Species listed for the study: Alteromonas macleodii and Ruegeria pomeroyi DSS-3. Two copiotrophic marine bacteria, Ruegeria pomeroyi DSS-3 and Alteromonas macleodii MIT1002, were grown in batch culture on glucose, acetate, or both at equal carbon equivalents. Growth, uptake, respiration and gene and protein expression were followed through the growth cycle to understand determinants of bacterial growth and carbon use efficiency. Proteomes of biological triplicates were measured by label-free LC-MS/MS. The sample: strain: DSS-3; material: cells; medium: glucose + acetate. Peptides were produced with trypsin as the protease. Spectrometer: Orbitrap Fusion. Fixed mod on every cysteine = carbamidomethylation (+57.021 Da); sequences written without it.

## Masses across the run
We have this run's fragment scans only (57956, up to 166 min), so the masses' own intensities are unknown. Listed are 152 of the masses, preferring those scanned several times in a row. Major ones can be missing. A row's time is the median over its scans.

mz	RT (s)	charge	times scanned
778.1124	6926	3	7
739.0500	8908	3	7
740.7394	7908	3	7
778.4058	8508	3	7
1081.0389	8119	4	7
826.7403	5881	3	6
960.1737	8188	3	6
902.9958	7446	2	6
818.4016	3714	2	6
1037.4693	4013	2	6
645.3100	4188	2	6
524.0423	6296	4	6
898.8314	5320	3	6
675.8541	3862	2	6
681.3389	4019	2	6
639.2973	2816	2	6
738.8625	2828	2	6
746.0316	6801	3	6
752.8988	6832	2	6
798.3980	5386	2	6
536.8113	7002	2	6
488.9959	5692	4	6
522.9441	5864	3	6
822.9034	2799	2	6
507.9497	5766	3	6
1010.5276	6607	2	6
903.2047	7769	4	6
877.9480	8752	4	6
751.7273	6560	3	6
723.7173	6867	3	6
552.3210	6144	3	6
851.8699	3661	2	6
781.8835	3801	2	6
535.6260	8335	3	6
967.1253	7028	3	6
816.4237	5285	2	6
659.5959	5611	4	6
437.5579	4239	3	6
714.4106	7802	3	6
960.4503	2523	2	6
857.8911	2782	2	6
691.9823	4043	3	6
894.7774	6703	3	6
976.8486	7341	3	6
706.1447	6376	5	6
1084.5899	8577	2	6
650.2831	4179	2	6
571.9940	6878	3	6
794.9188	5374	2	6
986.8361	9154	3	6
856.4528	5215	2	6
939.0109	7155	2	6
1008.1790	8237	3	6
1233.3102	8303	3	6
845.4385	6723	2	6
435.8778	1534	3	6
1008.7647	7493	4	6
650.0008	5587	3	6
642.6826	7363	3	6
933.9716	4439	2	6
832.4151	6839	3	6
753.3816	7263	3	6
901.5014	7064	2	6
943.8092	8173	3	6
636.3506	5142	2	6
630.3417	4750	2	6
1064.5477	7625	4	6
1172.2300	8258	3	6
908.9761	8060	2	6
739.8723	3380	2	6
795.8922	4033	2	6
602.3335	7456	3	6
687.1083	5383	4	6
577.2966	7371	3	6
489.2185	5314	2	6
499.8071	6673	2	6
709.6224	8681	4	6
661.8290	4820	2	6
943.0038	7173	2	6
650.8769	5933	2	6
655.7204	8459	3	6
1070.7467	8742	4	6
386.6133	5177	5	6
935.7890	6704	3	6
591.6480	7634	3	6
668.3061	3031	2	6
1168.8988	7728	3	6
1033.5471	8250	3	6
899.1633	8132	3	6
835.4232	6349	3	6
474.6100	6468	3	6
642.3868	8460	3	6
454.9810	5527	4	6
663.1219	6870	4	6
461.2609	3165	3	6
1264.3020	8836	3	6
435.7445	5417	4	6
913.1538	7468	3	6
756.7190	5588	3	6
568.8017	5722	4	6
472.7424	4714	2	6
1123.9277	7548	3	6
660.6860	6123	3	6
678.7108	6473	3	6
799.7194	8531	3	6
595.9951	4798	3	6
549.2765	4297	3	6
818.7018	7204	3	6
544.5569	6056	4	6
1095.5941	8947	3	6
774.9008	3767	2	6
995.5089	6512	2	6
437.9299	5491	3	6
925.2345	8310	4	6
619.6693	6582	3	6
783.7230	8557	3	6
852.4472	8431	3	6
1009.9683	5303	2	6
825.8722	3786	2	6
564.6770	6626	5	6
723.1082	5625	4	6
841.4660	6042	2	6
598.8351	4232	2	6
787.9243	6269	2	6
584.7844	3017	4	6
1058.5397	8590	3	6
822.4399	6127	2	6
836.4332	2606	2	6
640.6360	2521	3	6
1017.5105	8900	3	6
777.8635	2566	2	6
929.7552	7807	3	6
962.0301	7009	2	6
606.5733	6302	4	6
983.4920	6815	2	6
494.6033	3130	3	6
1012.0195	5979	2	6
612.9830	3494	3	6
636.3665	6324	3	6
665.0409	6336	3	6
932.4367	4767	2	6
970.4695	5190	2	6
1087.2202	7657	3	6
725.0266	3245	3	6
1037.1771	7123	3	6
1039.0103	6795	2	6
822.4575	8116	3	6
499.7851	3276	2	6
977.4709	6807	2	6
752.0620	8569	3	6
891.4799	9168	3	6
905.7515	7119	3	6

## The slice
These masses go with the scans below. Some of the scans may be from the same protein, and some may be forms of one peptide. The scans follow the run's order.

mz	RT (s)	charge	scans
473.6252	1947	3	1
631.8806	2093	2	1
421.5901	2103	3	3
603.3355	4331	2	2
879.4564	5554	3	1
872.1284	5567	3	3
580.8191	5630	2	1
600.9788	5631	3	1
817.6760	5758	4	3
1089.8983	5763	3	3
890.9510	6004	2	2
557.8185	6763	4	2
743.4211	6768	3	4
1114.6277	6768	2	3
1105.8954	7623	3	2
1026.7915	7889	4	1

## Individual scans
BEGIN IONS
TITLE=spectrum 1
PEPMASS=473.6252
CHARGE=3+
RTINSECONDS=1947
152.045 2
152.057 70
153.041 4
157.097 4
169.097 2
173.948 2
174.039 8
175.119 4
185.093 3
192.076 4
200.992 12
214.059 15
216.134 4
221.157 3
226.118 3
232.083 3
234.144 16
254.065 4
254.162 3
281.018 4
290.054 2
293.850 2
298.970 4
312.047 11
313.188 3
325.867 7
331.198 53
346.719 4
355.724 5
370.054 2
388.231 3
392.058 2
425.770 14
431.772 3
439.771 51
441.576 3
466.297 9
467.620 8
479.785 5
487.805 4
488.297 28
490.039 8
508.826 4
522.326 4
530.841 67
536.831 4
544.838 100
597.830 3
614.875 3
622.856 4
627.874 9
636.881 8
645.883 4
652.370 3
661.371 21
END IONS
Leading candidate: RRKPATPAPLPSK, probability 0.99
From: Uncharacterized protein (SPO1352a, V5V0J8)
Identified fragments:
- y3-H2O(2+), 157.097
- PA internal, 169.097
- PS internal, 185.093
- y2-H2O, 216.134
- b3(2+), 221.157
- y2, 234.144
- y3-H2O, 313.188
- y3, 331.198
- b6-H2O(2+), 346.719
- b6(2+), 355.724
- b8(2+), 439.771
- parent-H2O(3+), 467.620
- b9-NH3(2+), 479.785
- b9(2+), 488.297
- b10(2+), 544.838
- b12-H2O(2+), 627.874
- b12(2+), 636.881

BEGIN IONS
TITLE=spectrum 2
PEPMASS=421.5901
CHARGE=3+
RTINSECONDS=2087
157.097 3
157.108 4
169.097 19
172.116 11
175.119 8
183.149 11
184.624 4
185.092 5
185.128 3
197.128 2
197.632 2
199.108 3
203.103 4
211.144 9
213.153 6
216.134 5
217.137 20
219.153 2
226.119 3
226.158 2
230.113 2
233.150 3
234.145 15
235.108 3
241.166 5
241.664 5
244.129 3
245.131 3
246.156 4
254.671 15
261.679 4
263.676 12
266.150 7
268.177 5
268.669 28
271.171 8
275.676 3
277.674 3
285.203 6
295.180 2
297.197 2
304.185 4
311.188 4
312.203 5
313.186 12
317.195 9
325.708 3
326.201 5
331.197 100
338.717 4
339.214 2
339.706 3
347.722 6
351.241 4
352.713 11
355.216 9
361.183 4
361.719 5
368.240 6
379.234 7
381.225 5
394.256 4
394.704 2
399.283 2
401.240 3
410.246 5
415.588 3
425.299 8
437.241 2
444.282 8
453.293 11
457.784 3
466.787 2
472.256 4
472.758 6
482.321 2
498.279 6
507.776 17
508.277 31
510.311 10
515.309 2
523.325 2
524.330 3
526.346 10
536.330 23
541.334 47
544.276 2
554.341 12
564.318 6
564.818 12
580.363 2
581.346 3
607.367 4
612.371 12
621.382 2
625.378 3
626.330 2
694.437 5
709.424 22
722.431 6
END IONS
Against scan 1, this peptide measures about 156.11 Da lighter. The peaks in common include that scan's y2 and y3. Moved by the same mass, divided by the ion's charge: that scan's b6(2+) to 277.674 (b5(2+) here), b8(2+) to 361.719 (b7(2+) here), b9(2+) to 410.246 (b8(2+) here), b10(2+) to 466.787 (b9(2+) here).
Leading candidate: RKPATPAPLPSK, probability 0.99
From: Uncharacterized protein (SPO1352a, V5V0J8)
Identified fragments:
- y3-H2O(2+), 157.097
- PA internal, 169.097
- PL-CO internal, 183.149
- PS internal, 185.092
- TP internal, 199.108
- PL internal, 211.144
- y2-H2O, 216.134
- y2, 234.145
- PAP internal, 266.150
- b2-NH3, 268.177
- b5-H2O(2+), 268.669
- y5(2+), 271.171
- b5(2+), 277.674
- b2, 285.203
- y3-H2O, 313.186
- b6-H2O(2+), 317.195
- b6(2+), 326.201
- y3, 331.197
- b7-H2O(2+), 352.713
- y7(2+), 355.216
- b7(2+), 361.719
- PAPL internal, 379.234
- b8-H2O(2+), 401.240
- b8(2+), 410.246
- parent-H2O(3+), 415.588
- a4, 425.299
- y4, 444.282
- b4, 453.293
- b9-H2O(2+), 457.784
- b9(2+), 466.787
- b10(2+), 515.309
- y5-H2O, 523.325
- a5, 526.346
- b5-H2O, 536.330
- y5, 541.334
- b5, 554.341
- y6, 612.371
- a7, 694.437
- y7, 709.424
- b7, 722.431

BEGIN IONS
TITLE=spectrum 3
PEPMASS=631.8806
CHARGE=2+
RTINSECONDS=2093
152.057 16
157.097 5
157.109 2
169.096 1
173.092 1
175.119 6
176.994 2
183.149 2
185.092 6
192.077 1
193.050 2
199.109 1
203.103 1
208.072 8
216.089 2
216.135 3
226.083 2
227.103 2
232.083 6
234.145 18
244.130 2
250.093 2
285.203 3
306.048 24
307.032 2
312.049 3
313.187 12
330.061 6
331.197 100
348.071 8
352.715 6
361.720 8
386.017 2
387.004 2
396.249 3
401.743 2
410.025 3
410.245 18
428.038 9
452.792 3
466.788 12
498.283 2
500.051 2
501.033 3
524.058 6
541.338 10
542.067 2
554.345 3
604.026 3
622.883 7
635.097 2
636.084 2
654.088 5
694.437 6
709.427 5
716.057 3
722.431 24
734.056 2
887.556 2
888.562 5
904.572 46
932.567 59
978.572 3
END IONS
The same neutral mass as scan 2, in a different charge state and at about the same time. Shared peaks include that scan's b7, b7(2+), b8(2+), b9(2+), y2, y3, y5 and y7.
Leading candidate: RKPATPAPLPSK, probability 0.99
From: Uncharacterized protein (SPO1352a, V5V0J8)
Identified fragments:
- PS-CO internal, 157.097
- PA internal, 169.096
- AT internal, 173.092
- PS internal, 185.092
- TP internal, 199.109
- y2-H2O, 216.135
- y2, 234.145
- b2, 285.203
- y3-H2O, 313.187
- y3, 331.197
- b7-H2O(2+), 352.715
- b7(2+), 361.720
- b8(2+), 410.245
- b9(2+), 466.788
- y5, 541.338
- b5, 554.345
- parent-H2O(2+), 622.883
- a7, 694.437
- y7, 709.427
- b7, 722.431
- a9, 904.572
- b9, 932.567
- y10, 978.572

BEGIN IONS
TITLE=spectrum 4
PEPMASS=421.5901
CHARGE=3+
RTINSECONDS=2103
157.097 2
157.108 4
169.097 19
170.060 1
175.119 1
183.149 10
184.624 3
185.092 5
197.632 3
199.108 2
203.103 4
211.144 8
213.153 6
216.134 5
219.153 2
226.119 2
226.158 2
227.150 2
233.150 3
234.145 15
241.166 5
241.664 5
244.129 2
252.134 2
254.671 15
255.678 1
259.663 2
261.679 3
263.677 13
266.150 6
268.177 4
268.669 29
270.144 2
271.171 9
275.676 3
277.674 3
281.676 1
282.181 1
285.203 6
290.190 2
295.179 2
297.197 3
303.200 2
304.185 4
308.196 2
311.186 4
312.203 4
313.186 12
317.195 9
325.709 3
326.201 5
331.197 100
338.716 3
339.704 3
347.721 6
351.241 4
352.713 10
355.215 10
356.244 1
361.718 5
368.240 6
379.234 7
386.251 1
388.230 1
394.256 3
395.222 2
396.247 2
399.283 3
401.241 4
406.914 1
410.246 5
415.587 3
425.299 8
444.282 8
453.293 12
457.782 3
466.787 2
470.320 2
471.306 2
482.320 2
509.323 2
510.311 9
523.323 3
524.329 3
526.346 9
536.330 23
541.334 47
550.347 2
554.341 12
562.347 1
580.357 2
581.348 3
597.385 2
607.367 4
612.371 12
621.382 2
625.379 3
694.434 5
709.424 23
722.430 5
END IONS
Same precursor as scan 2 and at about the same time. Recurring here: that scan's y2, y3, y4, y5, y5(2+), y6, y7 and y7(2+).
Leading candidate: RKPATPAPLPSK, probability 0.99
From: Uncharacterized protein (SPO1352a, V5V0J8)
Identified fragments:
- y3-H2O(2+), 157.097
- PA internal, 169.097
- PL-CO internal, 183.149
- PS internal, 185.092
- TP internal, 199.108
- PL internal, 211.144
- y2-H2O, 216.134
- b4(2+), 227.150
- y2, 234.145
- PAT-H2O internal, 252.134
- PAP internal, 266.150
- b2-NH3, 268.177
- b5-H2O(2+), 268.669
- PAT internal, 270.144
- y5(2+), 271.171
- b5(2+), 277.674
- APL internal, 282.181
- b2, 285.203
- PLP internal, 308.196
- y3-H2O, 313.186
- b6-H2O(2+), 317.195
- b6(2+), 326.201
- y3, 331.197
- b7-H2O(2+), 352.713
- y7(2+), 355.215
- b7(2+), 361.718
- PAPL internal, 379.234
- b8-H2O(2+), 401.241
- b8(2+), 410.246
- parent-H2O(3+), 415.587
- a4, 425.299
- y4, 444.282
- b4, 453.293
- b9-H2O(2+), 457.782
- b9(2+), 466.787
- y5-H2O, 523.323
- a5, 526.346
- b5-H2O, 536.330
- y5, 541.334
- b5, 554.341
- y6, 612.371
- a7, 694.434
- y7, 709.424
- b7, 722.430

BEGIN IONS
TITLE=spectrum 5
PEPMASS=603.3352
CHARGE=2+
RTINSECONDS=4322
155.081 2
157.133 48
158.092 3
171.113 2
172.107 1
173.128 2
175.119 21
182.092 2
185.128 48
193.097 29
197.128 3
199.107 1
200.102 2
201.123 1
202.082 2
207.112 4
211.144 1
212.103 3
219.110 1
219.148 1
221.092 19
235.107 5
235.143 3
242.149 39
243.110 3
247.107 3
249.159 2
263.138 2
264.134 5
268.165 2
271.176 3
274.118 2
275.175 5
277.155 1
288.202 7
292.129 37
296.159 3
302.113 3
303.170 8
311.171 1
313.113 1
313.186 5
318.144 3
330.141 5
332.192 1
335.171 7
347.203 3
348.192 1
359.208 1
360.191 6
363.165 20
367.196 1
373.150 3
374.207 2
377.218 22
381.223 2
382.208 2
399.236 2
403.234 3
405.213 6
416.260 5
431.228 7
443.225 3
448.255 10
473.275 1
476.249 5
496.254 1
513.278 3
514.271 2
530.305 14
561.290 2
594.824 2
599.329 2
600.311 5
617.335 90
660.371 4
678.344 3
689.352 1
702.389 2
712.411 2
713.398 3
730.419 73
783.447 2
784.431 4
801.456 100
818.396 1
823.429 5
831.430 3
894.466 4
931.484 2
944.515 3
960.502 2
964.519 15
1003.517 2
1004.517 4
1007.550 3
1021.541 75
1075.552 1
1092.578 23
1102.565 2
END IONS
Leading candidate: LAGYAISNQLR, probability 0.99
From: Uncharacterized protein (SPO1352a, V5V0J8)
Identified fragments:
- a2, 157.133
- y1-NH3, 158.092
- IS-CO internal, 173.128
- y1, 175.119
- b2, 185.128
- GY-CO internal, 193.097
- IS internal, 201.123
- SN internal, 202.082
- YA-CO internal, 207.112
- GY internal, 221.092
- YA internal, 235.107
- b3, 242.149
- NQ internal, 243.110
- y2-NH3, 271.176
- y2, 288.202
- AGY internal, 292.129
- SNQ internal, 330.141
- YAI internal, 348.192
- AGYA internal, 363.165
- a4, 377.218
- y3-NH3, 399.236
- b4, 405.213
- y3, 416.260
- ISNQ internal, 443.225
- a5, 448.255
- b5, 476.249
- y4-NH3, 513.278
- y4, 530.305
- parent-NH3(2+), 594.824
- y5-H2O, 599.329
- y5-NH3, 600.311
- y5, 617.335
- y6-H2O, 712.411
- y6-NH3, 713.398
- y6, 730.419
- y7-H2O, 783.447
- y7-NH3, 784.431
- y7, 801.456
- y8, 964.519
- y9-NH3, 1004.517
- y9, 1021.541
- y10-NH3, 1075.552
- y10, 1092.578

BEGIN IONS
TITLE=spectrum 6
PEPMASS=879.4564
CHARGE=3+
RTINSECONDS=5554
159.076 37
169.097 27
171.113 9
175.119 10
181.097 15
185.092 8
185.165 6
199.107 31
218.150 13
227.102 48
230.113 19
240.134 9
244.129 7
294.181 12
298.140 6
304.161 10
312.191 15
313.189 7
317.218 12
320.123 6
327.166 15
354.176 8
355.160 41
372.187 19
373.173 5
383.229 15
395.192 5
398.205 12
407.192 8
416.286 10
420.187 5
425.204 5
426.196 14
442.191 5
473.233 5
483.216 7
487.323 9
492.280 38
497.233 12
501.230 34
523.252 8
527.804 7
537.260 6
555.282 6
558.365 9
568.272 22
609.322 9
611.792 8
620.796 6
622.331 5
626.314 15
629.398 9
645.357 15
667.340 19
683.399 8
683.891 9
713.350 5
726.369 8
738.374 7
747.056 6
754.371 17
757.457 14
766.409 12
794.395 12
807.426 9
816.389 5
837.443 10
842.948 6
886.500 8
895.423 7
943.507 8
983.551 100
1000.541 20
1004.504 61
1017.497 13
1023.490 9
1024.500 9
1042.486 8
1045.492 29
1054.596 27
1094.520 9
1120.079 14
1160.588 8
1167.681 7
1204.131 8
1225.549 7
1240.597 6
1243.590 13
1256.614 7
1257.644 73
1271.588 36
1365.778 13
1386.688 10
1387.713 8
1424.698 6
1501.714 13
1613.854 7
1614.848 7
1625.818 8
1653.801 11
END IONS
Leading candidate: SAAPAPEQSLAPEPTLAPEQAAAVVAK with a sodium ion in place of a proton (+21.982 Da); the site is not settled, probability 0.90
From: Uncharacterized protein (SPO1352a, V5V0J8)
Identified fragments:
- b2, 159.076
- y2, 218.150
- b3, 230.113
- AAP internal, 240.134
- PTL-H2O internal, 294.181
- APE internal, 298.140
- PTL internal, 312.191
- AAAV internal, 313.189
- y3, 317.218
- APE[Cation:Na] internal, 320.123
- b4, 327.166
- PEQ internal, 355.160
- PTLA internal, 383.229
- PAPE internal, 395.192
- b5, 398.205
- y4, 416.286
- APEQ internal, 426.196
- PEQS internal, 442.191
- y5, 487.323
- y10(2+), 492.280
- PEQAA internal, 497.233
- PAPEQ internal, 523.252
- y11(2+), 527.804
- PEQSL internal, 555.282
- y6, 558.365
- PEQAAA internal, 568.272
- PTLAPE internal, 609.322
- PEQSLA internal, 626.314
- y7, 629.398
- y14(2+), 683.399
- y8, 757.457
- y16(2+), 807.426
- y17(2+), 842.948
- y9, 886.500
- y10, 983.551
- y11, 1054.596
- y22(2+), 1120.079
- y12, 1167.681
- y24(2+), 1204.131
- a13, 1243.590
- b13, 1271.588
- y14, 1365.778
- y16, 1613.854
- y16 isotope, 1614.848
- a17, 1625.818
- b17, 1653.801

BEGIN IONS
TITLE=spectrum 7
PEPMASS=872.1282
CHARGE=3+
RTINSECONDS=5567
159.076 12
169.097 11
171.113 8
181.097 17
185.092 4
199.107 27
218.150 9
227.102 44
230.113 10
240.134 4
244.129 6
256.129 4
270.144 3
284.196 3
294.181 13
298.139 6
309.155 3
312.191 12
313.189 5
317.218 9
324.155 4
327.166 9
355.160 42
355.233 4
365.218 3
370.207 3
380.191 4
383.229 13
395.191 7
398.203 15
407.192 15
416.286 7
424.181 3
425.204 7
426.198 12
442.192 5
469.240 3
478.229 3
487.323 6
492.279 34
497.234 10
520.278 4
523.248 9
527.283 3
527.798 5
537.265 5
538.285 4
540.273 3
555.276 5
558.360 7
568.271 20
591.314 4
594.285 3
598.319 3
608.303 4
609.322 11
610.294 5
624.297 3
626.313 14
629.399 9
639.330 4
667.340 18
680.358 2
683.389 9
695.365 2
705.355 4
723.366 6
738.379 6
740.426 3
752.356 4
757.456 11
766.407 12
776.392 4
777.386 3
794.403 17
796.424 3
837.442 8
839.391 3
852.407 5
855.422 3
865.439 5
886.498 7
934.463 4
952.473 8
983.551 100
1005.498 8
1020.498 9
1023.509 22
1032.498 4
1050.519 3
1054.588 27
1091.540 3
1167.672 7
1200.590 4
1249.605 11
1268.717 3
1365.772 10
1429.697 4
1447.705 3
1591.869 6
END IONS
Relative to scan 6, this peptide measures about 21.98 Da lighter. The peaks in common include that scan's y9, y10, y10(2+), y11, y11(2+), y12, y14 and y14(2+). Moved by the same mass: that scan's b13 to 1249.605, y16 to 1591.869.
Leading candidate: SAAPAPEQSLAPEPTLAPEQAAAVVAK, probability 0.99
From: Uncharacterized protein (SPO1352a, V5V0J8)
Identified fragments:
- b2, 159.076
- AP internal, 169.097
- AV internal, 171.113
- PT-H2O internal, 181.097
- PT internal, 199.107
- y2, 218.150
- PE internal, 227.102
- b3, 230.113
- AAP internal, 240.134
- PTL-H2O internal, 294.181
- APE internal, 298.139
- b4-H2O, 309.155
- PTL internal, 312.191
- AAAV internal, 313.189
- y3, 317.218
- PEP internal, 324.155
- b4, 327.166
- PEQ internal, 355.160
- a5, 370.207
- b5-H2O, 380.191
- PTLA internal, 383.229
- PAPE internal, 395.191
- b5, 398.203
- y4, 416.286
- PEPT internal, 425.204
- APEQ internal, 426.198
- PEQS internal, 442.192
- y5, 487.323
- y10(2+), 492.279
- PEQAA internal, 497.234
- PAPEQ internal, 523.248
- y11(2+), 527.798
- PEPTL internal, 538.285
- PEQSL internal, 555.276
- y6, 558.360
- PEQAAA internal, 568.271
- PEPTLA internal, 609.322
- b7, 624.297
- PEQSLA internal, 626.313
- y7, 629.399
- y14(2+), 683.389
- y8-NH3, 740.426
- b8, 752.356
- y8, 757.456
- b9, 839.391
- y9, 886.498
- b10-H2O, 934.463
- b10, 952.473
- y10, 983.551
- b11-H2O, 1005.498
- b11, 1023.509
- y11, 1054.588
- y12, 1167.672
- b13, 1249.605
- y13, 1268.717
- y14, 1365.772
- b15-H2O, 1429.697
- b15, 1447.705
- y16, 1591.869

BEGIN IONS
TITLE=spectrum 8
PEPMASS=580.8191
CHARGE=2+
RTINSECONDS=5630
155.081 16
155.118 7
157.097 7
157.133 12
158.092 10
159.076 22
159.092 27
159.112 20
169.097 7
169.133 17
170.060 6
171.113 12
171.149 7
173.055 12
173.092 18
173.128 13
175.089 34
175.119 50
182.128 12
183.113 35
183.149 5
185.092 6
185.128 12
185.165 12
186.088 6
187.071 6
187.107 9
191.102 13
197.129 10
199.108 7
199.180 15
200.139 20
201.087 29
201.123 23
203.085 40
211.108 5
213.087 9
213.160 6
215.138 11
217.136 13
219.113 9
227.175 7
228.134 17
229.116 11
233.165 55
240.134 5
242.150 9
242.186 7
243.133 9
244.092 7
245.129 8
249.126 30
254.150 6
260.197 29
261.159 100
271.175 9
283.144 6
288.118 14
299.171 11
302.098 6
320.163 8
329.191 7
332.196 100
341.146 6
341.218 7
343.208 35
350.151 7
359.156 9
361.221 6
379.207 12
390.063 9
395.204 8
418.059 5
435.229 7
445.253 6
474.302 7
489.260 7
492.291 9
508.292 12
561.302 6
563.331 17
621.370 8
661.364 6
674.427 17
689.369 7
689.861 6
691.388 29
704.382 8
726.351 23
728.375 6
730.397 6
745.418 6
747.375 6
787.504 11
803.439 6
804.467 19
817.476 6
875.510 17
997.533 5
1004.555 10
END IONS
Leading candidate: GDEALSLLVSR picked at isotope +1, probability 0.85
From: OmpA domain protein (SPO3756, Q5LM07)
Identified fragments:
- y1-NH3, 158.092
- b2, 173.055
- y1, 175.119
- b3, 302.098
- y3-H2O, 343.208
- y3, 361.221
- y4, 474.302
- y7, 787.504

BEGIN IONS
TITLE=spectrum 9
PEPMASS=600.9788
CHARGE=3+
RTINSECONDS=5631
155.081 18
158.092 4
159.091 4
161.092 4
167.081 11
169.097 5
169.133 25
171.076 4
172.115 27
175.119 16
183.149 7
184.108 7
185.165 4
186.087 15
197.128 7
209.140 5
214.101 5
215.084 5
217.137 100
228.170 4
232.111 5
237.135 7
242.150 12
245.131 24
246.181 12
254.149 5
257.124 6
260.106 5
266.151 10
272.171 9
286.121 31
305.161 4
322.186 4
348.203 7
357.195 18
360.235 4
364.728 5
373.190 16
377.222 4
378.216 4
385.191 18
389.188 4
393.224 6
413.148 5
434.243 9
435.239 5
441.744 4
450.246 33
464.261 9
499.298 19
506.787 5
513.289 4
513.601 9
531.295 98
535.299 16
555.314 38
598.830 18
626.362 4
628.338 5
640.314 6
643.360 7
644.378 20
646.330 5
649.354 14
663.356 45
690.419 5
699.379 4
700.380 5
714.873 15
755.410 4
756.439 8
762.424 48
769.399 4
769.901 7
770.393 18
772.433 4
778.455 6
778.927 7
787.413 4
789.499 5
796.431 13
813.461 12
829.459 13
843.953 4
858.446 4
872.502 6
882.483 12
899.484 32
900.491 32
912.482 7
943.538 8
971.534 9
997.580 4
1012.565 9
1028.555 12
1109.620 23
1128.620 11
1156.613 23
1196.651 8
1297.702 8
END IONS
Leading candidate: MLQMTSPLHVQAAAFR, probability 0.99
From: Uncharacterized protein (SPO1352a, V5V0J8)
Identified fragments:
- y1-NH3, 158.092
- y1, 175.119
- HV-CO internal, 209.140
- a2, 217.137
- QM-CO internal, 232.111
- HV internal, 237.135
- LQ internal, 242.150
- b2, 245.131
- QM internal, 260.106
- y2-NH3, 305.161
- y2, 322.186
- PLH internal, 348.203
- b3, 373.190
- y3, 393.224
- y8(2+), 450.246
- y4, 464.261
- y9(2+), 506.787
- y5, 535.299
- y10(2+), 555.314
- y11(2+), 598.830
- y6-NH3, 646.330
- y12(2+), 649.354
- y6, 663.356
- y13(2+), 714.873
- y7, 762.424
- y14-H2O(2+), 769.901
- y14-NH3(2+), 770.393
- y8, 899.484
- y9, 1012.565
- y10, 1109.620
- y11, 1196.651
- y12, 1297.702
Further peaks fit a co-eluting peptide: IMLRELGSAGQIPGMVK, charge 3, m/z 600.67; its peaks: y2 246.181, y3 377.222, y4 434.243, y5 531.295, b5 643.360, y6 644.378, b6 756.439, y7 772.433, b7 813.461, y8 829.459, b8 900.491, b9 971.534, b10 1028.555, b11 1156.613

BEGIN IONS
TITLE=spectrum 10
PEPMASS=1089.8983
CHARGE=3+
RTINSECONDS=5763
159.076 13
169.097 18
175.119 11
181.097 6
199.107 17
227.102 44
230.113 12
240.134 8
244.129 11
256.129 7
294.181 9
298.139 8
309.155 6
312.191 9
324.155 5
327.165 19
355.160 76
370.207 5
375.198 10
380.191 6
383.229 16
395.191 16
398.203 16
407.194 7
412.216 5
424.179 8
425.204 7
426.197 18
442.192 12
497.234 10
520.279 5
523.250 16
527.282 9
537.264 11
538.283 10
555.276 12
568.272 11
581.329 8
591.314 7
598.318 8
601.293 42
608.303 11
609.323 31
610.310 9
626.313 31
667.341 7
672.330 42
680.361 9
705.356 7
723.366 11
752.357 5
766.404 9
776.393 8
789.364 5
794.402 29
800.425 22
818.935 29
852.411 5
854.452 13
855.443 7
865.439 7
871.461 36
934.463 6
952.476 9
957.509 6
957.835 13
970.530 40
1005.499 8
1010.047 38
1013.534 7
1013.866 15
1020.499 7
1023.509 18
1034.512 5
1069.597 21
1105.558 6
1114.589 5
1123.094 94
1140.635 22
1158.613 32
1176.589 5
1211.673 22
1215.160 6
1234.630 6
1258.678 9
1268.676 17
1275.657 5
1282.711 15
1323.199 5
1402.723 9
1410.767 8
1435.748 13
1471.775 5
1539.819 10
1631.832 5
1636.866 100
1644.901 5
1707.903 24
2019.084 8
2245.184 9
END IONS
Against scan 7, the neutral mass is about 653.31 Da heavier. Recurring here: that scan's b2, b3, b4, b5, b8, b10 and b11. Shifted by that mass: that scan's y2 to 871.461 (y8 here), y3 to 970.530 (y9 here), y4 to 1069.597 (y10 here), y5 to 1140.635 (y11 here), y6 to 1211.673 (y12 here).
Leading candidate: SAAPAPEQSLAPEPTLAPEQAAAVVAKAPEAER, probability 0.99
From: Uncharacterized protein (SPO1352a, V5V0J8)
Identified fragments:
- b2, 159.076
- AP internal, 169.097
- y1, 175.119
- PT-H2O internal, 181.097
- PT internal, 199.107
- PE internal, 227.102
- b3, 230.113
- AAP internal, 240.134
- PTL-H2O internal, 294.181
- APE internal, 298.139
- b4-H2O, 309.155
- PTL internal, 312.191
- PEP internal, 324.155
- b4, 327.165
- PEQ internal, 355.160
- a5, 370.207
- y3, 375.198
- b5-H2O, 380.191
- PTLA internal, 383.229
- PAPE internal, 395.191
- b5, 398.203
- PEPT internal, 425.204
- APEQ internal, 426.197
- PEQS internal, 442.192
- PEQAA internal, 497.234
- PAPEQ internal, 523.250
- PEPTL internal, 538.283
- PEQSL internal, 555.276
- PEQAAA internal, 568.272
- y5, 601.293
- PEPTLA internal, 609.323
- PEQSLA internal, 626.313
- y6, 672.330
- b8, 752.357
- y7, 800.425
- y16(2+), 818.935
- y17(2+), 854.452
- y8, 871.461
- b10-H2O, 934.463
- b10, 952.476
- y9, 970.530
- b11-H2O, 1005.499
- y20(2+), 1010.047
- y30(3+), 1013.534
- y30(3+) isotope, 1013.866
- b11, 1023.509
- y10, 1069.597
- y22-NH3(2+), 1114.589
- y22(2+), 1123.094
- y11, 1140.635
- y23(2+), 1158.613
- y12, 1211.673
- y24(2+), 1215.160
- y25(2+), 1258.678
- y13, 1282.711
- y14, 1410.767
- y28(2+), 1435.748
- y15, 1539.819
- b17, 1631.832
- y16, 1636.866
- y17, 1707.903
- y20, 2019.084
- y22, 2245.184

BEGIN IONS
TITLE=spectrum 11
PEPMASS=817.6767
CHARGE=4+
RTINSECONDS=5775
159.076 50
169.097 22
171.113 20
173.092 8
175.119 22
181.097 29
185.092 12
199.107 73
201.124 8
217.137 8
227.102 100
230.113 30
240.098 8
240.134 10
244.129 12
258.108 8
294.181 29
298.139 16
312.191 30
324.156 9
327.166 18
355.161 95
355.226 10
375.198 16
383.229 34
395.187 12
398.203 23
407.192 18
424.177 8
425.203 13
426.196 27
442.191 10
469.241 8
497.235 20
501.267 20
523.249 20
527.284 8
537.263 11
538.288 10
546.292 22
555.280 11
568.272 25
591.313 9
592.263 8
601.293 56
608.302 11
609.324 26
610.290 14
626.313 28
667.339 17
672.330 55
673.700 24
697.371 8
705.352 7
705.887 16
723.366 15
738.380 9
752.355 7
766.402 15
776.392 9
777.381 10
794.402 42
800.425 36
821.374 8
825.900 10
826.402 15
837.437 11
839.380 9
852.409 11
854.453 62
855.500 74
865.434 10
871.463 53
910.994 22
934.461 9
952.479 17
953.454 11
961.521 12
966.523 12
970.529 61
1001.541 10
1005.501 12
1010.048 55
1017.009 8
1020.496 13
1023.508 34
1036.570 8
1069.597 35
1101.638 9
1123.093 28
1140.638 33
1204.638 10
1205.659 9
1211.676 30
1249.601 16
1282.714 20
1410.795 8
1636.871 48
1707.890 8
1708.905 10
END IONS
Same neutral mass as scan 10, at another charge and at about the same time. Shared peaks include that scan's y11, y12, y13, y16, y17, y17(2+), y20(2+) and y22(2+).
Leading candidate: SAAPAPEQSLAPEPTLAPEQAAAVVAKAPEAER, probability 0.99
From: Uncharacterized protein (SPO1352a, V5V0J8)
Identified fragments:
- b2, 159.076
- AP internal, 169.097
- AV internal, 171.113
- y1, 175.119
- PT-H2O internal, 181.097
- PT internal, 199.107
- SL internal, 201.124
- PE internal, 227.102
- b3, 230.113
- EQ-H2O internal, 240.098
- AAP internal, 240.134
- EQ internal, 258.108
- PTL-H2O internal, 294.181
- APE internal, 298.139
- PTL internal, 312.191
- PEP internal, 324.156
- b4, 327.166
- PEQ internal, 355.161
- y3, 375.198
- PTLA internal, 383.229
- b5, 398.203
- PEPT internal, 425.203
- APEQ internal, 426.196
- PEQS internal, 442.191
- PEQAA internal, 497.235
- PAPEQ internal, 523.249
- PEPTL internal, 538.288
- y16(3+), 546.292
- PEQSL internal, 555.280
- PEQAAA internal, 568.272
- y5, 601.293
- PEPTLA internal, 609.324
- PEQSLA internal, 626.313
- y6, 672.330
- y20(3+), 673.700
- y14-NH3(2+), 697.371
- y14(2+), 705.887
- b8, 752.355
- y7, 800.425
- b9-H2O, 821.374
- y17(2+), 854.453
- y8, 871.463
- y18(2+), 910.994
- b10-H2O, 934.461
- b10, 952.479
- y19(2+), 961.521
- y9, 970.529
- y20-NH3(2+), 1001.541
- b11-H2O, 1005.501
- y20(2+), 1010.048
- b11, 1023.508
- y10, 1069.597
- y22(2+), 1123.093
- y11, 1140.638
- y12, 1211.676
- b13, 1249.601
- y13, 1282.714
- y16, 1636.871
- y17, 1707.890
- y17 isotope, 1708.905

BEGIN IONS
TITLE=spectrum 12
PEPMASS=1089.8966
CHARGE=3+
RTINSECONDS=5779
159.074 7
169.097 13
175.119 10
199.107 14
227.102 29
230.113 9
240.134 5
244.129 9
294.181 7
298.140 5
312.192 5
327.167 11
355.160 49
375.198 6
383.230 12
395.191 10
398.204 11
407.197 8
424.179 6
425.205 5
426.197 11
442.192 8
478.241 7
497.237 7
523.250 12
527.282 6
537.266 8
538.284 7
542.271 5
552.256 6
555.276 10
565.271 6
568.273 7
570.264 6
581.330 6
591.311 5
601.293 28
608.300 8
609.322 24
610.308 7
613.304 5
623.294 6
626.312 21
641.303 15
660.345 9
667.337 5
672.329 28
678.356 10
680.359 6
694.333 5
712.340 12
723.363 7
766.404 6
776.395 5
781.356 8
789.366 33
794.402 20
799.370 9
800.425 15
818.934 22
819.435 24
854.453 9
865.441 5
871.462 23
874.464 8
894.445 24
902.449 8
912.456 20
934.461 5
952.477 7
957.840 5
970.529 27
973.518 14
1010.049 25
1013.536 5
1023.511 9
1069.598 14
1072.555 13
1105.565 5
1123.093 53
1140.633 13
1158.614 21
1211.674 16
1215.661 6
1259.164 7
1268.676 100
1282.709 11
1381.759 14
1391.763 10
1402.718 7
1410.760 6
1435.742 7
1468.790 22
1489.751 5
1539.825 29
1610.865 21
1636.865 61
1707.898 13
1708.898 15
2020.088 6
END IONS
The same precursor as scan 10 and at about the same time. Shared peaks include scan 10's y16(2+), y17, y17(2+), y20(2+), y22(2+), y23(2+), y28(2+) and y30(3+).
Leading candidate: SAAPAPEQSLAPEPTLAPEQAAAVVAKAPEAER, probability 0.99
From: Uncharacterized protein (SPO1352a, V5V0J8)
Identified fragments:
- b2, 159.074
- y1, 175.119
- b3, 230.113
- AAP internal, 240.134
- PTL-H2O internal, 294.181
- APE internal, 298.140
- PTL internal, 312.192
- b4, 327.167
- PEQ internal, 355.160
- y3, 375.198
- PTLA internal, 383.230
- PAPE internal, 395.191
- b5, 398.204
- PEPT internal, 425.205
- APEQ internal, 426.197
- PEQS internal, 442.192
- PEQAA internal, 497.237
- PAPEQ internal, 523.250
- PEPTL internal, 538.284
- PEQSL internal, 555.276
- PEQAAA internal, 568.273
- y5, 601.293
- PEPTLA internal, 609.322
- PEQSLA internal, 626.312
- y6, 672.329
- y7, 800.425
- y16(2+), 818.934
- y16(2+) isotope, 819.435
- y17(2+), 854.453
- y8, 871.462
- b10-H2O, 934.461
- b10, 952.477
- y9, 970.529
- y20(2+), 1010.049
- y30(3+), 1013.536
- b11, 1023.511
- y10, 1069.598
- y22(2+), 1123.093
- y11, 1140.633
- y23(2+), 1158.614
- y12, 1211.674
- y13, 1282.709
- y14, 1410.760
- y28(2+), 1435.742
- y15, 1539.825
- y16, 1636.865
- y17, 1707.898
- y17 isotope, 1708.898

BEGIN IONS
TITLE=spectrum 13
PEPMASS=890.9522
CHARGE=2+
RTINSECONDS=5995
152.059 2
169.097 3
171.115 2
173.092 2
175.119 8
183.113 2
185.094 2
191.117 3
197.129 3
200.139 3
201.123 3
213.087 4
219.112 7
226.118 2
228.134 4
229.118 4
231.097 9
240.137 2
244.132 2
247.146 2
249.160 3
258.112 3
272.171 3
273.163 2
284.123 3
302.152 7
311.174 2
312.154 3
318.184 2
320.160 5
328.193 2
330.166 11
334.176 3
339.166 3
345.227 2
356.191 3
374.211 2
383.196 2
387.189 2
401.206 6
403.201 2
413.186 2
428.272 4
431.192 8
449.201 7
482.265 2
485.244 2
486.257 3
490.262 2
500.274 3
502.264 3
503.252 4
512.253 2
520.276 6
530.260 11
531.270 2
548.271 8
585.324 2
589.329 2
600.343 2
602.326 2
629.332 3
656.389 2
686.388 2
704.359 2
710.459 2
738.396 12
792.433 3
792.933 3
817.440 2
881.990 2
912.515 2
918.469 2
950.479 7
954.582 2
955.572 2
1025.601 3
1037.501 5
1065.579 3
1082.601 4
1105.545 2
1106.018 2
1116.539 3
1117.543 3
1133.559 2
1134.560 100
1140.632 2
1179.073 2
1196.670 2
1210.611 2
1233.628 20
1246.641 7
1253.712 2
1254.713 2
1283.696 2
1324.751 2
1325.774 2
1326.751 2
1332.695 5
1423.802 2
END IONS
Leading candidate: FATEVVPSPDMYVAVR, probability 0.99
From: OmpA domain protein (SPO3756, Q5LM07)
Identified fragments:
- AT internal, 173.092
- y1, 175.119
- a2, 191.117
- VP internal, 197.129
- EV-CO internal, 201.123
- PD internal, 213.087
- b2, 219.112
- EV internal, 229.118
- TE internal, 231.097
- b3-H2O, 302.152
- TEV-H2O internal, 312.154
- b3, 320.160
- TEV internal, 330.166
- YVA internal, 334.176
- y3, 345.227
- ATEV internal, 401.206
- b4-H2O, 431.192
- b4, 449.201
- a5, 520.276
- b5-H2O, 530.260
- b5, 548.271
- b6-H2O, 629.332
- y6, 738.396
- y8, 950.479
- y9, 1037.501
- y10-NH3, 1117.543
- y10, 1134.560
- y11, 1233.628
- y12, 1332.695

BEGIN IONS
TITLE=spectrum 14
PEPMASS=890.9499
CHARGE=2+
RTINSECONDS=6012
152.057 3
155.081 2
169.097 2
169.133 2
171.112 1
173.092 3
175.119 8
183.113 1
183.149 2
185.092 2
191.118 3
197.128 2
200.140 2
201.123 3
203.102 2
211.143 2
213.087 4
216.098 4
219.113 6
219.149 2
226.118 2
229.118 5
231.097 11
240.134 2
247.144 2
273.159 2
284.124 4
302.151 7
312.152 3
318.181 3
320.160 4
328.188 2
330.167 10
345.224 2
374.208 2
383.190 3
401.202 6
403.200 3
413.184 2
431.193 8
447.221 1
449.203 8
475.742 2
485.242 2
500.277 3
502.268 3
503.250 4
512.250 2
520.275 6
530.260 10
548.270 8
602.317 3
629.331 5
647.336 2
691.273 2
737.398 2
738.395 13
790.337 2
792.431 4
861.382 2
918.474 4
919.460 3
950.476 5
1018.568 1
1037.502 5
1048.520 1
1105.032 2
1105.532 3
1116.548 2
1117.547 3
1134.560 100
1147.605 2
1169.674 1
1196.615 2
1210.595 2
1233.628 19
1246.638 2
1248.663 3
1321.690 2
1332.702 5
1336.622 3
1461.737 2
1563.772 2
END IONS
Same precursor as scan 13 and at about the same time. Shared peaks include scan 13's y1, y3, y6, y8, y9, y10, y11 and y12.
Leading candidate: FATEVVPSPDMYVAVR, probability 0.99
From: OmpA domain protein (SPO3756, Q5LM07)
Identified fragments:
- AT-H2O internal, 155.081
- VP-CO internal, 169.133
- VA internal, 171.112
- AT internal, 173.092
- y1, 175.119
- PS internal, 185.092
- a2, 191.118
- VP internal, 197.128
- EV-CO internal, 201.123
- TE-CO internal, 203.102
- PD internal, 213.087
- b2, 219.113
- EV internal, 229.118
- TE internal, 231.097
- b3-H2O, 302.151
- b3, 320.160
- EVV internal, 328.188
- TEV internal, 330.167
- y3, 345.224
- ATEV internal, 401.202
- b4-H2O, 431.193
- b4, 449.203
- y8(2+), 475.742
- a5, 520.275
- b5-H2O, 530.260
- b5, 548.270
- b6-H2O, 629.331
- b6, 647.336
- PSPDMY internal, 691.273
- y6, 738.395
- y8, 950.476
- y9, 1037.502
- y10-H2O, 1116.548
- y10, 1134.560
- y11, 1233.628
- y12, 1332.702
- y13, 1461.737

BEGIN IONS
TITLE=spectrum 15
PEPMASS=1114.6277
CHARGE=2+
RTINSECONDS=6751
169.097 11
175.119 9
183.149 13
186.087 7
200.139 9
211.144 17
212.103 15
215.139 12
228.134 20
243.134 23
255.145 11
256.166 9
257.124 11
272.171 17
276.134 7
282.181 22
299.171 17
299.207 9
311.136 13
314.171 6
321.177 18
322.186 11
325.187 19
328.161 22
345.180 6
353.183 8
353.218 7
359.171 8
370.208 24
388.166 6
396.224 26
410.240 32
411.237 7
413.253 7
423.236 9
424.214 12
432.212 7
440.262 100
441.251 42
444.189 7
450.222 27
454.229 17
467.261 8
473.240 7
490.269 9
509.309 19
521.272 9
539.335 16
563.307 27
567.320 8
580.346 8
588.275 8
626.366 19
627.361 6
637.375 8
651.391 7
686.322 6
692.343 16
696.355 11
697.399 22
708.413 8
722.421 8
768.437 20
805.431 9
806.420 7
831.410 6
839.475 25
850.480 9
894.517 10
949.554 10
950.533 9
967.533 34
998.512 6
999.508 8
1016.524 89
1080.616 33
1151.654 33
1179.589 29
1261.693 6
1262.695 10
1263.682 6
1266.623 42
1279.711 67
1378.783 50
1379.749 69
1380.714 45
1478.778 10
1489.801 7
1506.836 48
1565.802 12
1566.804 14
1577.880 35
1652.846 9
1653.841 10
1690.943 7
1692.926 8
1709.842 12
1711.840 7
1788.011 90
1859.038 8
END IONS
Leading candidate: AALNAPLAQVQALQAAASVPAPR, probability 0.99
From: Uncharacterized protein (SPO1352a, V5V0J8)
Identified fragments:
- AP internal, 169.097
- y1, 175.119
- PL-CO internal, 183.149
- NA internal, 186.087
- LN-CO internal, 200.139
- PL internal, 211.144
- LN internal, 228.134
- y2-NH3, 255.145
- b3, 256.166
- y2, 272.171
- APL internal, 282.181
- ALN internal, 299.171
- b4-NH3, 353.183
- APLA internal, 353.218
- b4, 370.208
- LNAP internal, 396.224
- PLAQ internal, 410.240
- a5, 413.253
- b5-H2O, 423.236
- b5-NH3, 424.214
- y4, 440.262
- b5, 441.251
- PLAQV internal, 509.309
- b6-NH3, 521.272
- y5, 539.335
- y12-H2O(2+), 567.320
- y6, 626.366
- b7, 651.391
- y7, 697.399
- b8, 722.421
- y8, 768.437
- y9, 839.475
- b9, 850.480
- y18(2+), 894.517
- b10, 949.554
- y10, 967.533
- y11, 1080.616
- y12, 1151.654
- y13-H2O, 1261.693
- y13-NH3, 1262.695
- y13, 1279.711
- y14, 1378.783
- y15-NH3, 1489.801
- y15, 1506.836
- y16, 1577.880
- y18, 1788.011
- y19, 1859.038
Further peaks fit a co-eluting peptide: LEAGFGSSVLSYPNLEIESSK, charge 2, m/z 1114.06; its peaks: b2 243.134, b3 314.171, y3 321.177, y4 450.222, y5 563.307, y6 692.343, y7 805.431, y9 1016.524, y10 1179.589, y11 1266.623, y13 1478.778, y14 1565.802, y15 1652.846

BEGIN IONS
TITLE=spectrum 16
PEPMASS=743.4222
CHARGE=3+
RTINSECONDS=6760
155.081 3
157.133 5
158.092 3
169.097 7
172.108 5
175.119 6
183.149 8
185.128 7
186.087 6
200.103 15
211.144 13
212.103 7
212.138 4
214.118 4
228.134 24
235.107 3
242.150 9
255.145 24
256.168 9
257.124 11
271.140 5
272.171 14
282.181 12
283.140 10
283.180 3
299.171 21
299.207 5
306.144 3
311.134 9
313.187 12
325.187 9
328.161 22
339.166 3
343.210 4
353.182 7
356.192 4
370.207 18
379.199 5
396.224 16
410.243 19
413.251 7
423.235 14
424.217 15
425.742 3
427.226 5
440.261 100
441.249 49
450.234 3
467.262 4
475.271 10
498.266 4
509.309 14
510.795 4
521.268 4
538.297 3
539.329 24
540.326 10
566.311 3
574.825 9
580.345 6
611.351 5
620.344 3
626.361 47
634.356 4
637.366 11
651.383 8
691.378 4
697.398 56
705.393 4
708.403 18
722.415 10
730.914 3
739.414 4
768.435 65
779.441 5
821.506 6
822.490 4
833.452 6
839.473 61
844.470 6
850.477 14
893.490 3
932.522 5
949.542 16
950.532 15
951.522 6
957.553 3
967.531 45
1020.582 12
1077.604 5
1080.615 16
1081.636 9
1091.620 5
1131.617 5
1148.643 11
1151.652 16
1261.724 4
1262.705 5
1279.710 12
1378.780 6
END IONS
The same neutral mass as scan 15, in a different charge state and at about the same time. The peaks in common include scan 15's y7, y8, y9, y10, y11, y12, y13 and y14.
Leading candidate: AALNAPLAQVQALQAAASVPAPR, probability 0.99
From: Uncharacterized protein (SPO1352a, V5V0J8)
Identified fragments:
- AL-CO internal, 157.133
- y1-NH3, 158.092
- AP internal, 169.097
- y3(2+), 172.108
- y1, 175.119
- PL-CO internal, 183.149
- AL internal, 185.128
- NA internal, 186.087
- AQ internal, 200.103
- PL internal, 211.144
- AAA internal, 214.118
- LN internal, 228.134
- LQ internal, 242.150
- y2-NH3, 255.145
- b3, 256.168
- QAA internal, 271.140
- y2, 272.171
- APL internal, 282.181
- NAP internal, 283.140
- ALN internal, 299.171
- LAQ internal, 313.187
- y3, 343.210
- b4-NH3, 353.182
- QVQ internal, 356.192
- b4, 370.207
- LNAP internal, 396.224
- PLAQ internal, 410.243
- a5, 413.251
- b5-H2O, 423.235
- b5-NH3, 424.217
- AQVQ internal, 427.226
- y4, 440.261
- b5, 441.249
- PLAQV internal, 509.309
- b6-NH3, 521.268
- b6, 538.297
- y5, 539.329
- y6, 626.361
- b7-NH3, 634.356
- PLAQVQ internal, 637.366
- b7, 651.383
- y7, 697.398
- b8-NH3, 705.393
- b8, 722.415
- y8, 768.435
- b9-NH3, 833.452
- y9, 839.473
- b9, 850.477
- b10-NH3, 932.522
- b10, 949.542
- y10, 967.531
- b11, 1077.604
- y11, 1080.615
- b12-NH3, 1131.617
- b12, 1148.643
- y12, 1151.652
- b13, 1261.724
- y13, 1279.710
- y14, 1378.780

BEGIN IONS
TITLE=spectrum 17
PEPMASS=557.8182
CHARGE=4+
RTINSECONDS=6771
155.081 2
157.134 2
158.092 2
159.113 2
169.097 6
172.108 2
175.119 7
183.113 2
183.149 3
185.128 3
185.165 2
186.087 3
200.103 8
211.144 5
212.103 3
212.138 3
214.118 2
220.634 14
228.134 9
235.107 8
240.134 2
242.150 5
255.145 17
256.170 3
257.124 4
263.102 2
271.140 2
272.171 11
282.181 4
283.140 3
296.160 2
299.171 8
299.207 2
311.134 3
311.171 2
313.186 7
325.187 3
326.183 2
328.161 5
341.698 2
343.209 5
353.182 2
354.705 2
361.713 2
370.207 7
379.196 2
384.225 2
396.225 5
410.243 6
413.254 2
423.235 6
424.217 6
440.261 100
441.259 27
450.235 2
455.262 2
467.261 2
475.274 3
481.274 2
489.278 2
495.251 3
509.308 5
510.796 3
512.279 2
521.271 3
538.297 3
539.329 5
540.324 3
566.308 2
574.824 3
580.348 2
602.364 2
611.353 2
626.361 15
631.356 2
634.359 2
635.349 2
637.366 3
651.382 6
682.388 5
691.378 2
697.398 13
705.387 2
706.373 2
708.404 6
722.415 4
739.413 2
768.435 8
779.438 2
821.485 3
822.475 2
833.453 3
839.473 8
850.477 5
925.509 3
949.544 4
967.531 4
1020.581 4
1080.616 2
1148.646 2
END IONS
The same neutral mass as scan 16, in a different charge state and at about the same time. Shared peaks include that scan's y4, y5, y6, y7, y8, y9, y10 and y11.
Leading candidate: AALNAPLAQVQALQAAASVPAPR, probability 0.98
From: Uncharacterized protein (SPO1352a, V5V0J8)
Identified fragments:
- AL-CO internal, 157.134
- y1-NH3, 158.092
- AP internal, 169.097
- y3(2+), 172.108
- y1, 175.119
- PL-CO internal, 183.149
- AL internal, 185.128
- NA internal, 186.087
- AQ internal, 200.103
- PL internal, 211.144
- AAA internal, 214.118
- y4(2+), 220.634
- LN internal, 228.134
- LQ internal, 242.150
- y2-NH3, 255.145
- QAA internal, 271.140
- y2, 272.171
- APL internal, 282.181
- NAP internal, 283.140
- ALN internal, 299.171
- LAQ internal, 313.186
- y3-NH3, 326.183
- y3, 343.209
- b4-NH3, 353.182
- b4, 370.207
- ALQA internal, 384.225
- LNAP internal, 396.225
- PLAQ internal, 410.243
- b5-H2O, 423.235
- b5-NH3, 424.217
- y4, 440.261
- PLAQV internal, 509.308
- b6-NH3, 521.271
- b6, 538.297
- y5, 539.329
- y6, 626.361
- y13-H2O(2+), 631.356
- b7-NH3, 634.359
- PLAQVQ internal, 637.366
- b7, 651.382
- y7, 697.398
- b8-NH3, 705.387
- b8, 722.415
- y8, 768.435
- b9-NH3, 833.453
- y9, 839.473
- b9, 850.477
- b10, 949.544
- y10, 967.531
- y11, 1080.616
- b12, 1148.646

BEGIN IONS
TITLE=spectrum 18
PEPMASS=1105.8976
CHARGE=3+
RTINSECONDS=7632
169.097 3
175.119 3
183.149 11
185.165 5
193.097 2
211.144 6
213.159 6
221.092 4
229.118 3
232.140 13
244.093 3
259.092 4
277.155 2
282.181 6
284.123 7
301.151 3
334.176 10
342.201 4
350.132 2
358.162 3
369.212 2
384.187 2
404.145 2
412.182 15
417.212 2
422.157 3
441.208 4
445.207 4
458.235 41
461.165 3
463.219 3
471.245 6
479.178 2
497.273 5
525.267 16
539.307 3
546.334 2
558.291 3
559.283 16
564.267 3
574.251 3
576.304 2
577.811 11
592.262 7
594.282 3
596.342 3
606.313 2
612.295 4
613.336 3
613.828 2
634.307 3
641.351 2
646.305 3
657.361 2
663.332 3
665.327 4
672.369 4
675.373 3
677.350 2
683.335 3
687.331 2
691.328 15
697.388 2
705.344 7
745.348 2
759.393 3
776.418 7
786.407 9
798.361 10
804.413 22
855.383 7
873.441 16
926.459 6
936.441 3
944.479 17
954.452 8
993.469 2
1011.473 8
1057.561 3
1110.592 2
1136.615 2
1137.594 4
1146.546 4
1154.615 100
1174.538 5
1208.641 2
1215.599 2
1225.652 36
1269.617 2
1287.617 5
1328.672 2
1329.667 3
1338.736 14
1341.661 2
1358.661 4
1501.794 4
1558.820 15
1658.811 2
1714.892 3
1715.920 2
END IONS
Leading candidate: LVEEYGIPADQISADGVGYLAPIASNLTPEGR, probability 0.99
From: OmpA domain protein (SPO3756, Q5LM07)
Identified fragments:
- PA internal, 169.097
- y1, 175.119
- IP-CO internal, 183.149
- a2, 185.165
- YG-CO internal, 193.097
- IP internal, 211.144
- b2, 213.159
- YG internal, 221.092
- VE internal, 229.118
- y2, 232.140
- DQ internal, 244.093
- EE internal, 259.092
- YL internal, 277.155
- IPA internal, 282.181
- PAD internal, 284.123
- YGI internal, 334.176
- b3, 342.201
- EYG internal, 350.132
- VEE internal, 358.162
- PIAS internal, 369.212
- EEY-H2O internal, 404.145
- PADQ internal, 412.182
- EEY internal, 422.157
- y4-NH3, 441.208
- y4, 458.235
- EYGI internal, 463.219
- b4, 471.245
- EEYG internal, 479.178
- PADQI internal, 525.267
- y5, 559.283
- y11(2+), 577.811
- PIASNL internal, 596.342
- a5, 606.313
- PADQIS internal, 612.295
- y12(2+), 613.336
- b5, 634.307
- a6, 663.332
- y6, 672.369
- b6, 691.328
- a7, 776.418
- y7, 786.407
- b7, 804.413
- y8, 873.441
- y9-H2O, 926.459
- y9, 944.479
- y10, 1057.561
- y11-NH3, 1137.594
- y11, 1154.615
- b11, 1215.599
- y12, 1225.652
- b12, 1328.672
- b12 isotope, 1329.667
- y13, 1338.736
- y14, 1501.794
- y15, 1558.820

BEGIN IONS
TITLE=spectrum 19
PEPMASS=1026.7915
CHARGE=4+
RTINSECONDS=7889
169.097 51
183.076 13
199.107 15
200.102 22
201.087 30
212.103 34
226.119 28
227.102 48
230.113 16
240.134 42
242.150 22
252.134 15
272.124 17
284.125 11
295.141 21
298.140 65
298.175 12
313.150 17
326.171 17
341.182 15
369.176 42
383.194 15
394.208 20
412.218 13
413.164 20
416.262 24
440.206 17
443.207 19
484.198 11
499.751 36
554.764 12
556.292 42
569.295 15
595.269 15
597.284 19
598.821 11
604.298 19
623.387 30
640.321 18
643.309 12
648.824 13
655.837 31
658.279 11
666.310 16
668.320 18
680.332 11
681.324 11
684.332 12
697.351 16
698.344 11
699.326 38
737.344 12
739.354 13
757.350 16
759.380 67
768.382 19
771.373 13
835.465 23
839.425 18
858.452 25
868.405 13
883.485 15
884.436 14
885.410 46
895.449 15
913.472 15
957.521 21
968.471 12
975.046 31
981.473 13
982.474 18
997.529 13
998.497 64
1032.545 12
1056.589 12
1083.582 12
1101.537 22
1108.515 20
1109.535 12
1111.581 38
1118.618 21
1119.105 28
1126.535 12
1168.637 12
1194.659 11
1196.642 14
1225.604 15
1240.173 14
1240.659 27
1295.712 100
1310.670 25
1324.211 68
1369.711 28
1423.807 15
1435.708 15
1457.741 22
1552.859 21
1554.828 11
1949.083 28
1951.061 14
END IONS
Leading candidate: NPPDAYVQLIQAFPAGSVATDPVTVEKPAAVVVPMDLAGR, probability 0.95
From: OmpA domain protein (SPO3756, Q5LM07)
Identified fragments:
- b2, 212.103
- PAG internal, 226.119
- PAA internal, 240.134
- AAV internal, 242.150
- PDA internal, 284.125
- PVT internal, 298.175
- PAGS internal, 313.150
- PAGSV internal, 412.218
- y4, 416.262
- PPDAYV internal, 643.309
- b6, 658.279
- b7, 757.350
- y7, 759.380
- y8, 858.452
- b8, 885.410
- y9, 957.521
- y19(2+), 975.046
- b9-NH3, 981.473
- b9, 998.497
- y10, 1056.589
- a10, 1083.582
- b10, 1111.581
- y22(2+), 1118.618
- y25(2+), 1240.173
- y13, 1295.712
- b12, 1310.670
- y27(2+), 1324.211
- y14, 1423.807
- b13, 1457.741
- y15, 1552.859
- y19, 1949.083

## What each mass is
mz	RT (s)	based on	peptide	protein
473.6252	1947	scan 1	RRKPATPAPLPSK	Uncharacterized protein (V5V0J8)
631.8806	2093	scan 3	RKPATPAPLPSK	Uncharacterized protein (V5V0J8)
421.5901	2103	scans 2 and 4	RKPATPAPLPSK	Uncharacterized protein (V5V0J8)
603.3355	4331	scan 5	LAGYAISNQLR	Uncharacterized protein (V5V0J8)
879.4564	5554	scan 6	SAAPAPEQSLAPEPTLAPEQAAAVVAK + a sodium ion in place of a proton (+21.982 Da) (site open)	Uncharacterized protein (V5V0J8)
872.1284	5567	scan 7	SAAPAPEQSLAPEPTLAPEQAAAVVAK	Uncharacterized protein (V5V0J8)
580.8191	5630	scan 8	GDEALSLLVSR picked at isotope +1	OmpA domain protein (Q5LM07)
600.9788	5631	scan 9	MLQMTSPLHVQAAAFR	Uncharacterized protein (V5V0J8)
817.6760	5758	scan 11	SAAPAPEQSLAPEPTLAPEQAAAVVAKAPEAER	Uncharacterized protein (V5V0J8)
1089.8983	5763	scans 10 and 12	SAAPAPEQSLAPEPTLAPEQAAAVVAKAPEAER	Uncharacterized protein (V5V0J8)
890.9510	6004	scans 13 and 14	FATEVVPSPDMYVAVR	OmpA domain protein (Q5LM07)
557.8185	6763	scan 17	AALNAPLAQVQALQAAASVPAPR	Uncharacterized protein (V5V0J8)
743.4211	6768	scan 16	AALNAPLAQVQALQAAASVPAPR	Uncharacterized protein (V5V0J8)
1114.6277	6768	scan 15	AALNAPLAQVQALQAAASVPAPR	Uncharacterized protein (V5V0J8)
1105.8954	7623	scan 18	LVEEYGIPADQISADGVGYLAPIASNLTPEGR	OmpA domain protein (Q5LM07)
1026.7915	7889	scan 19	NPPDAYVQLIQAFPAGSVATDPVTVEKPAAVVVPMDLAGR	OmpA domain protein (Q5LM07)

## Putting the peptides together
- Scans 1, 2, 3, 4, 5, 6, 7, 9, 10, 11, 12, 15, 16 and 17: 7 peptides of Uncharacterized protein (SPO1352a, V5V0J8). These scans cover residues 1-27, 35-57, 76-108 and 163-175 of its 181 residues.
- Scans 8, 13, 14, 18 and 19: 4 peptides of OmpA domain protein (SPO3756, Q5LM07). These scans cover residues 111-126, 136-186 and 260-291 of its 304 residues.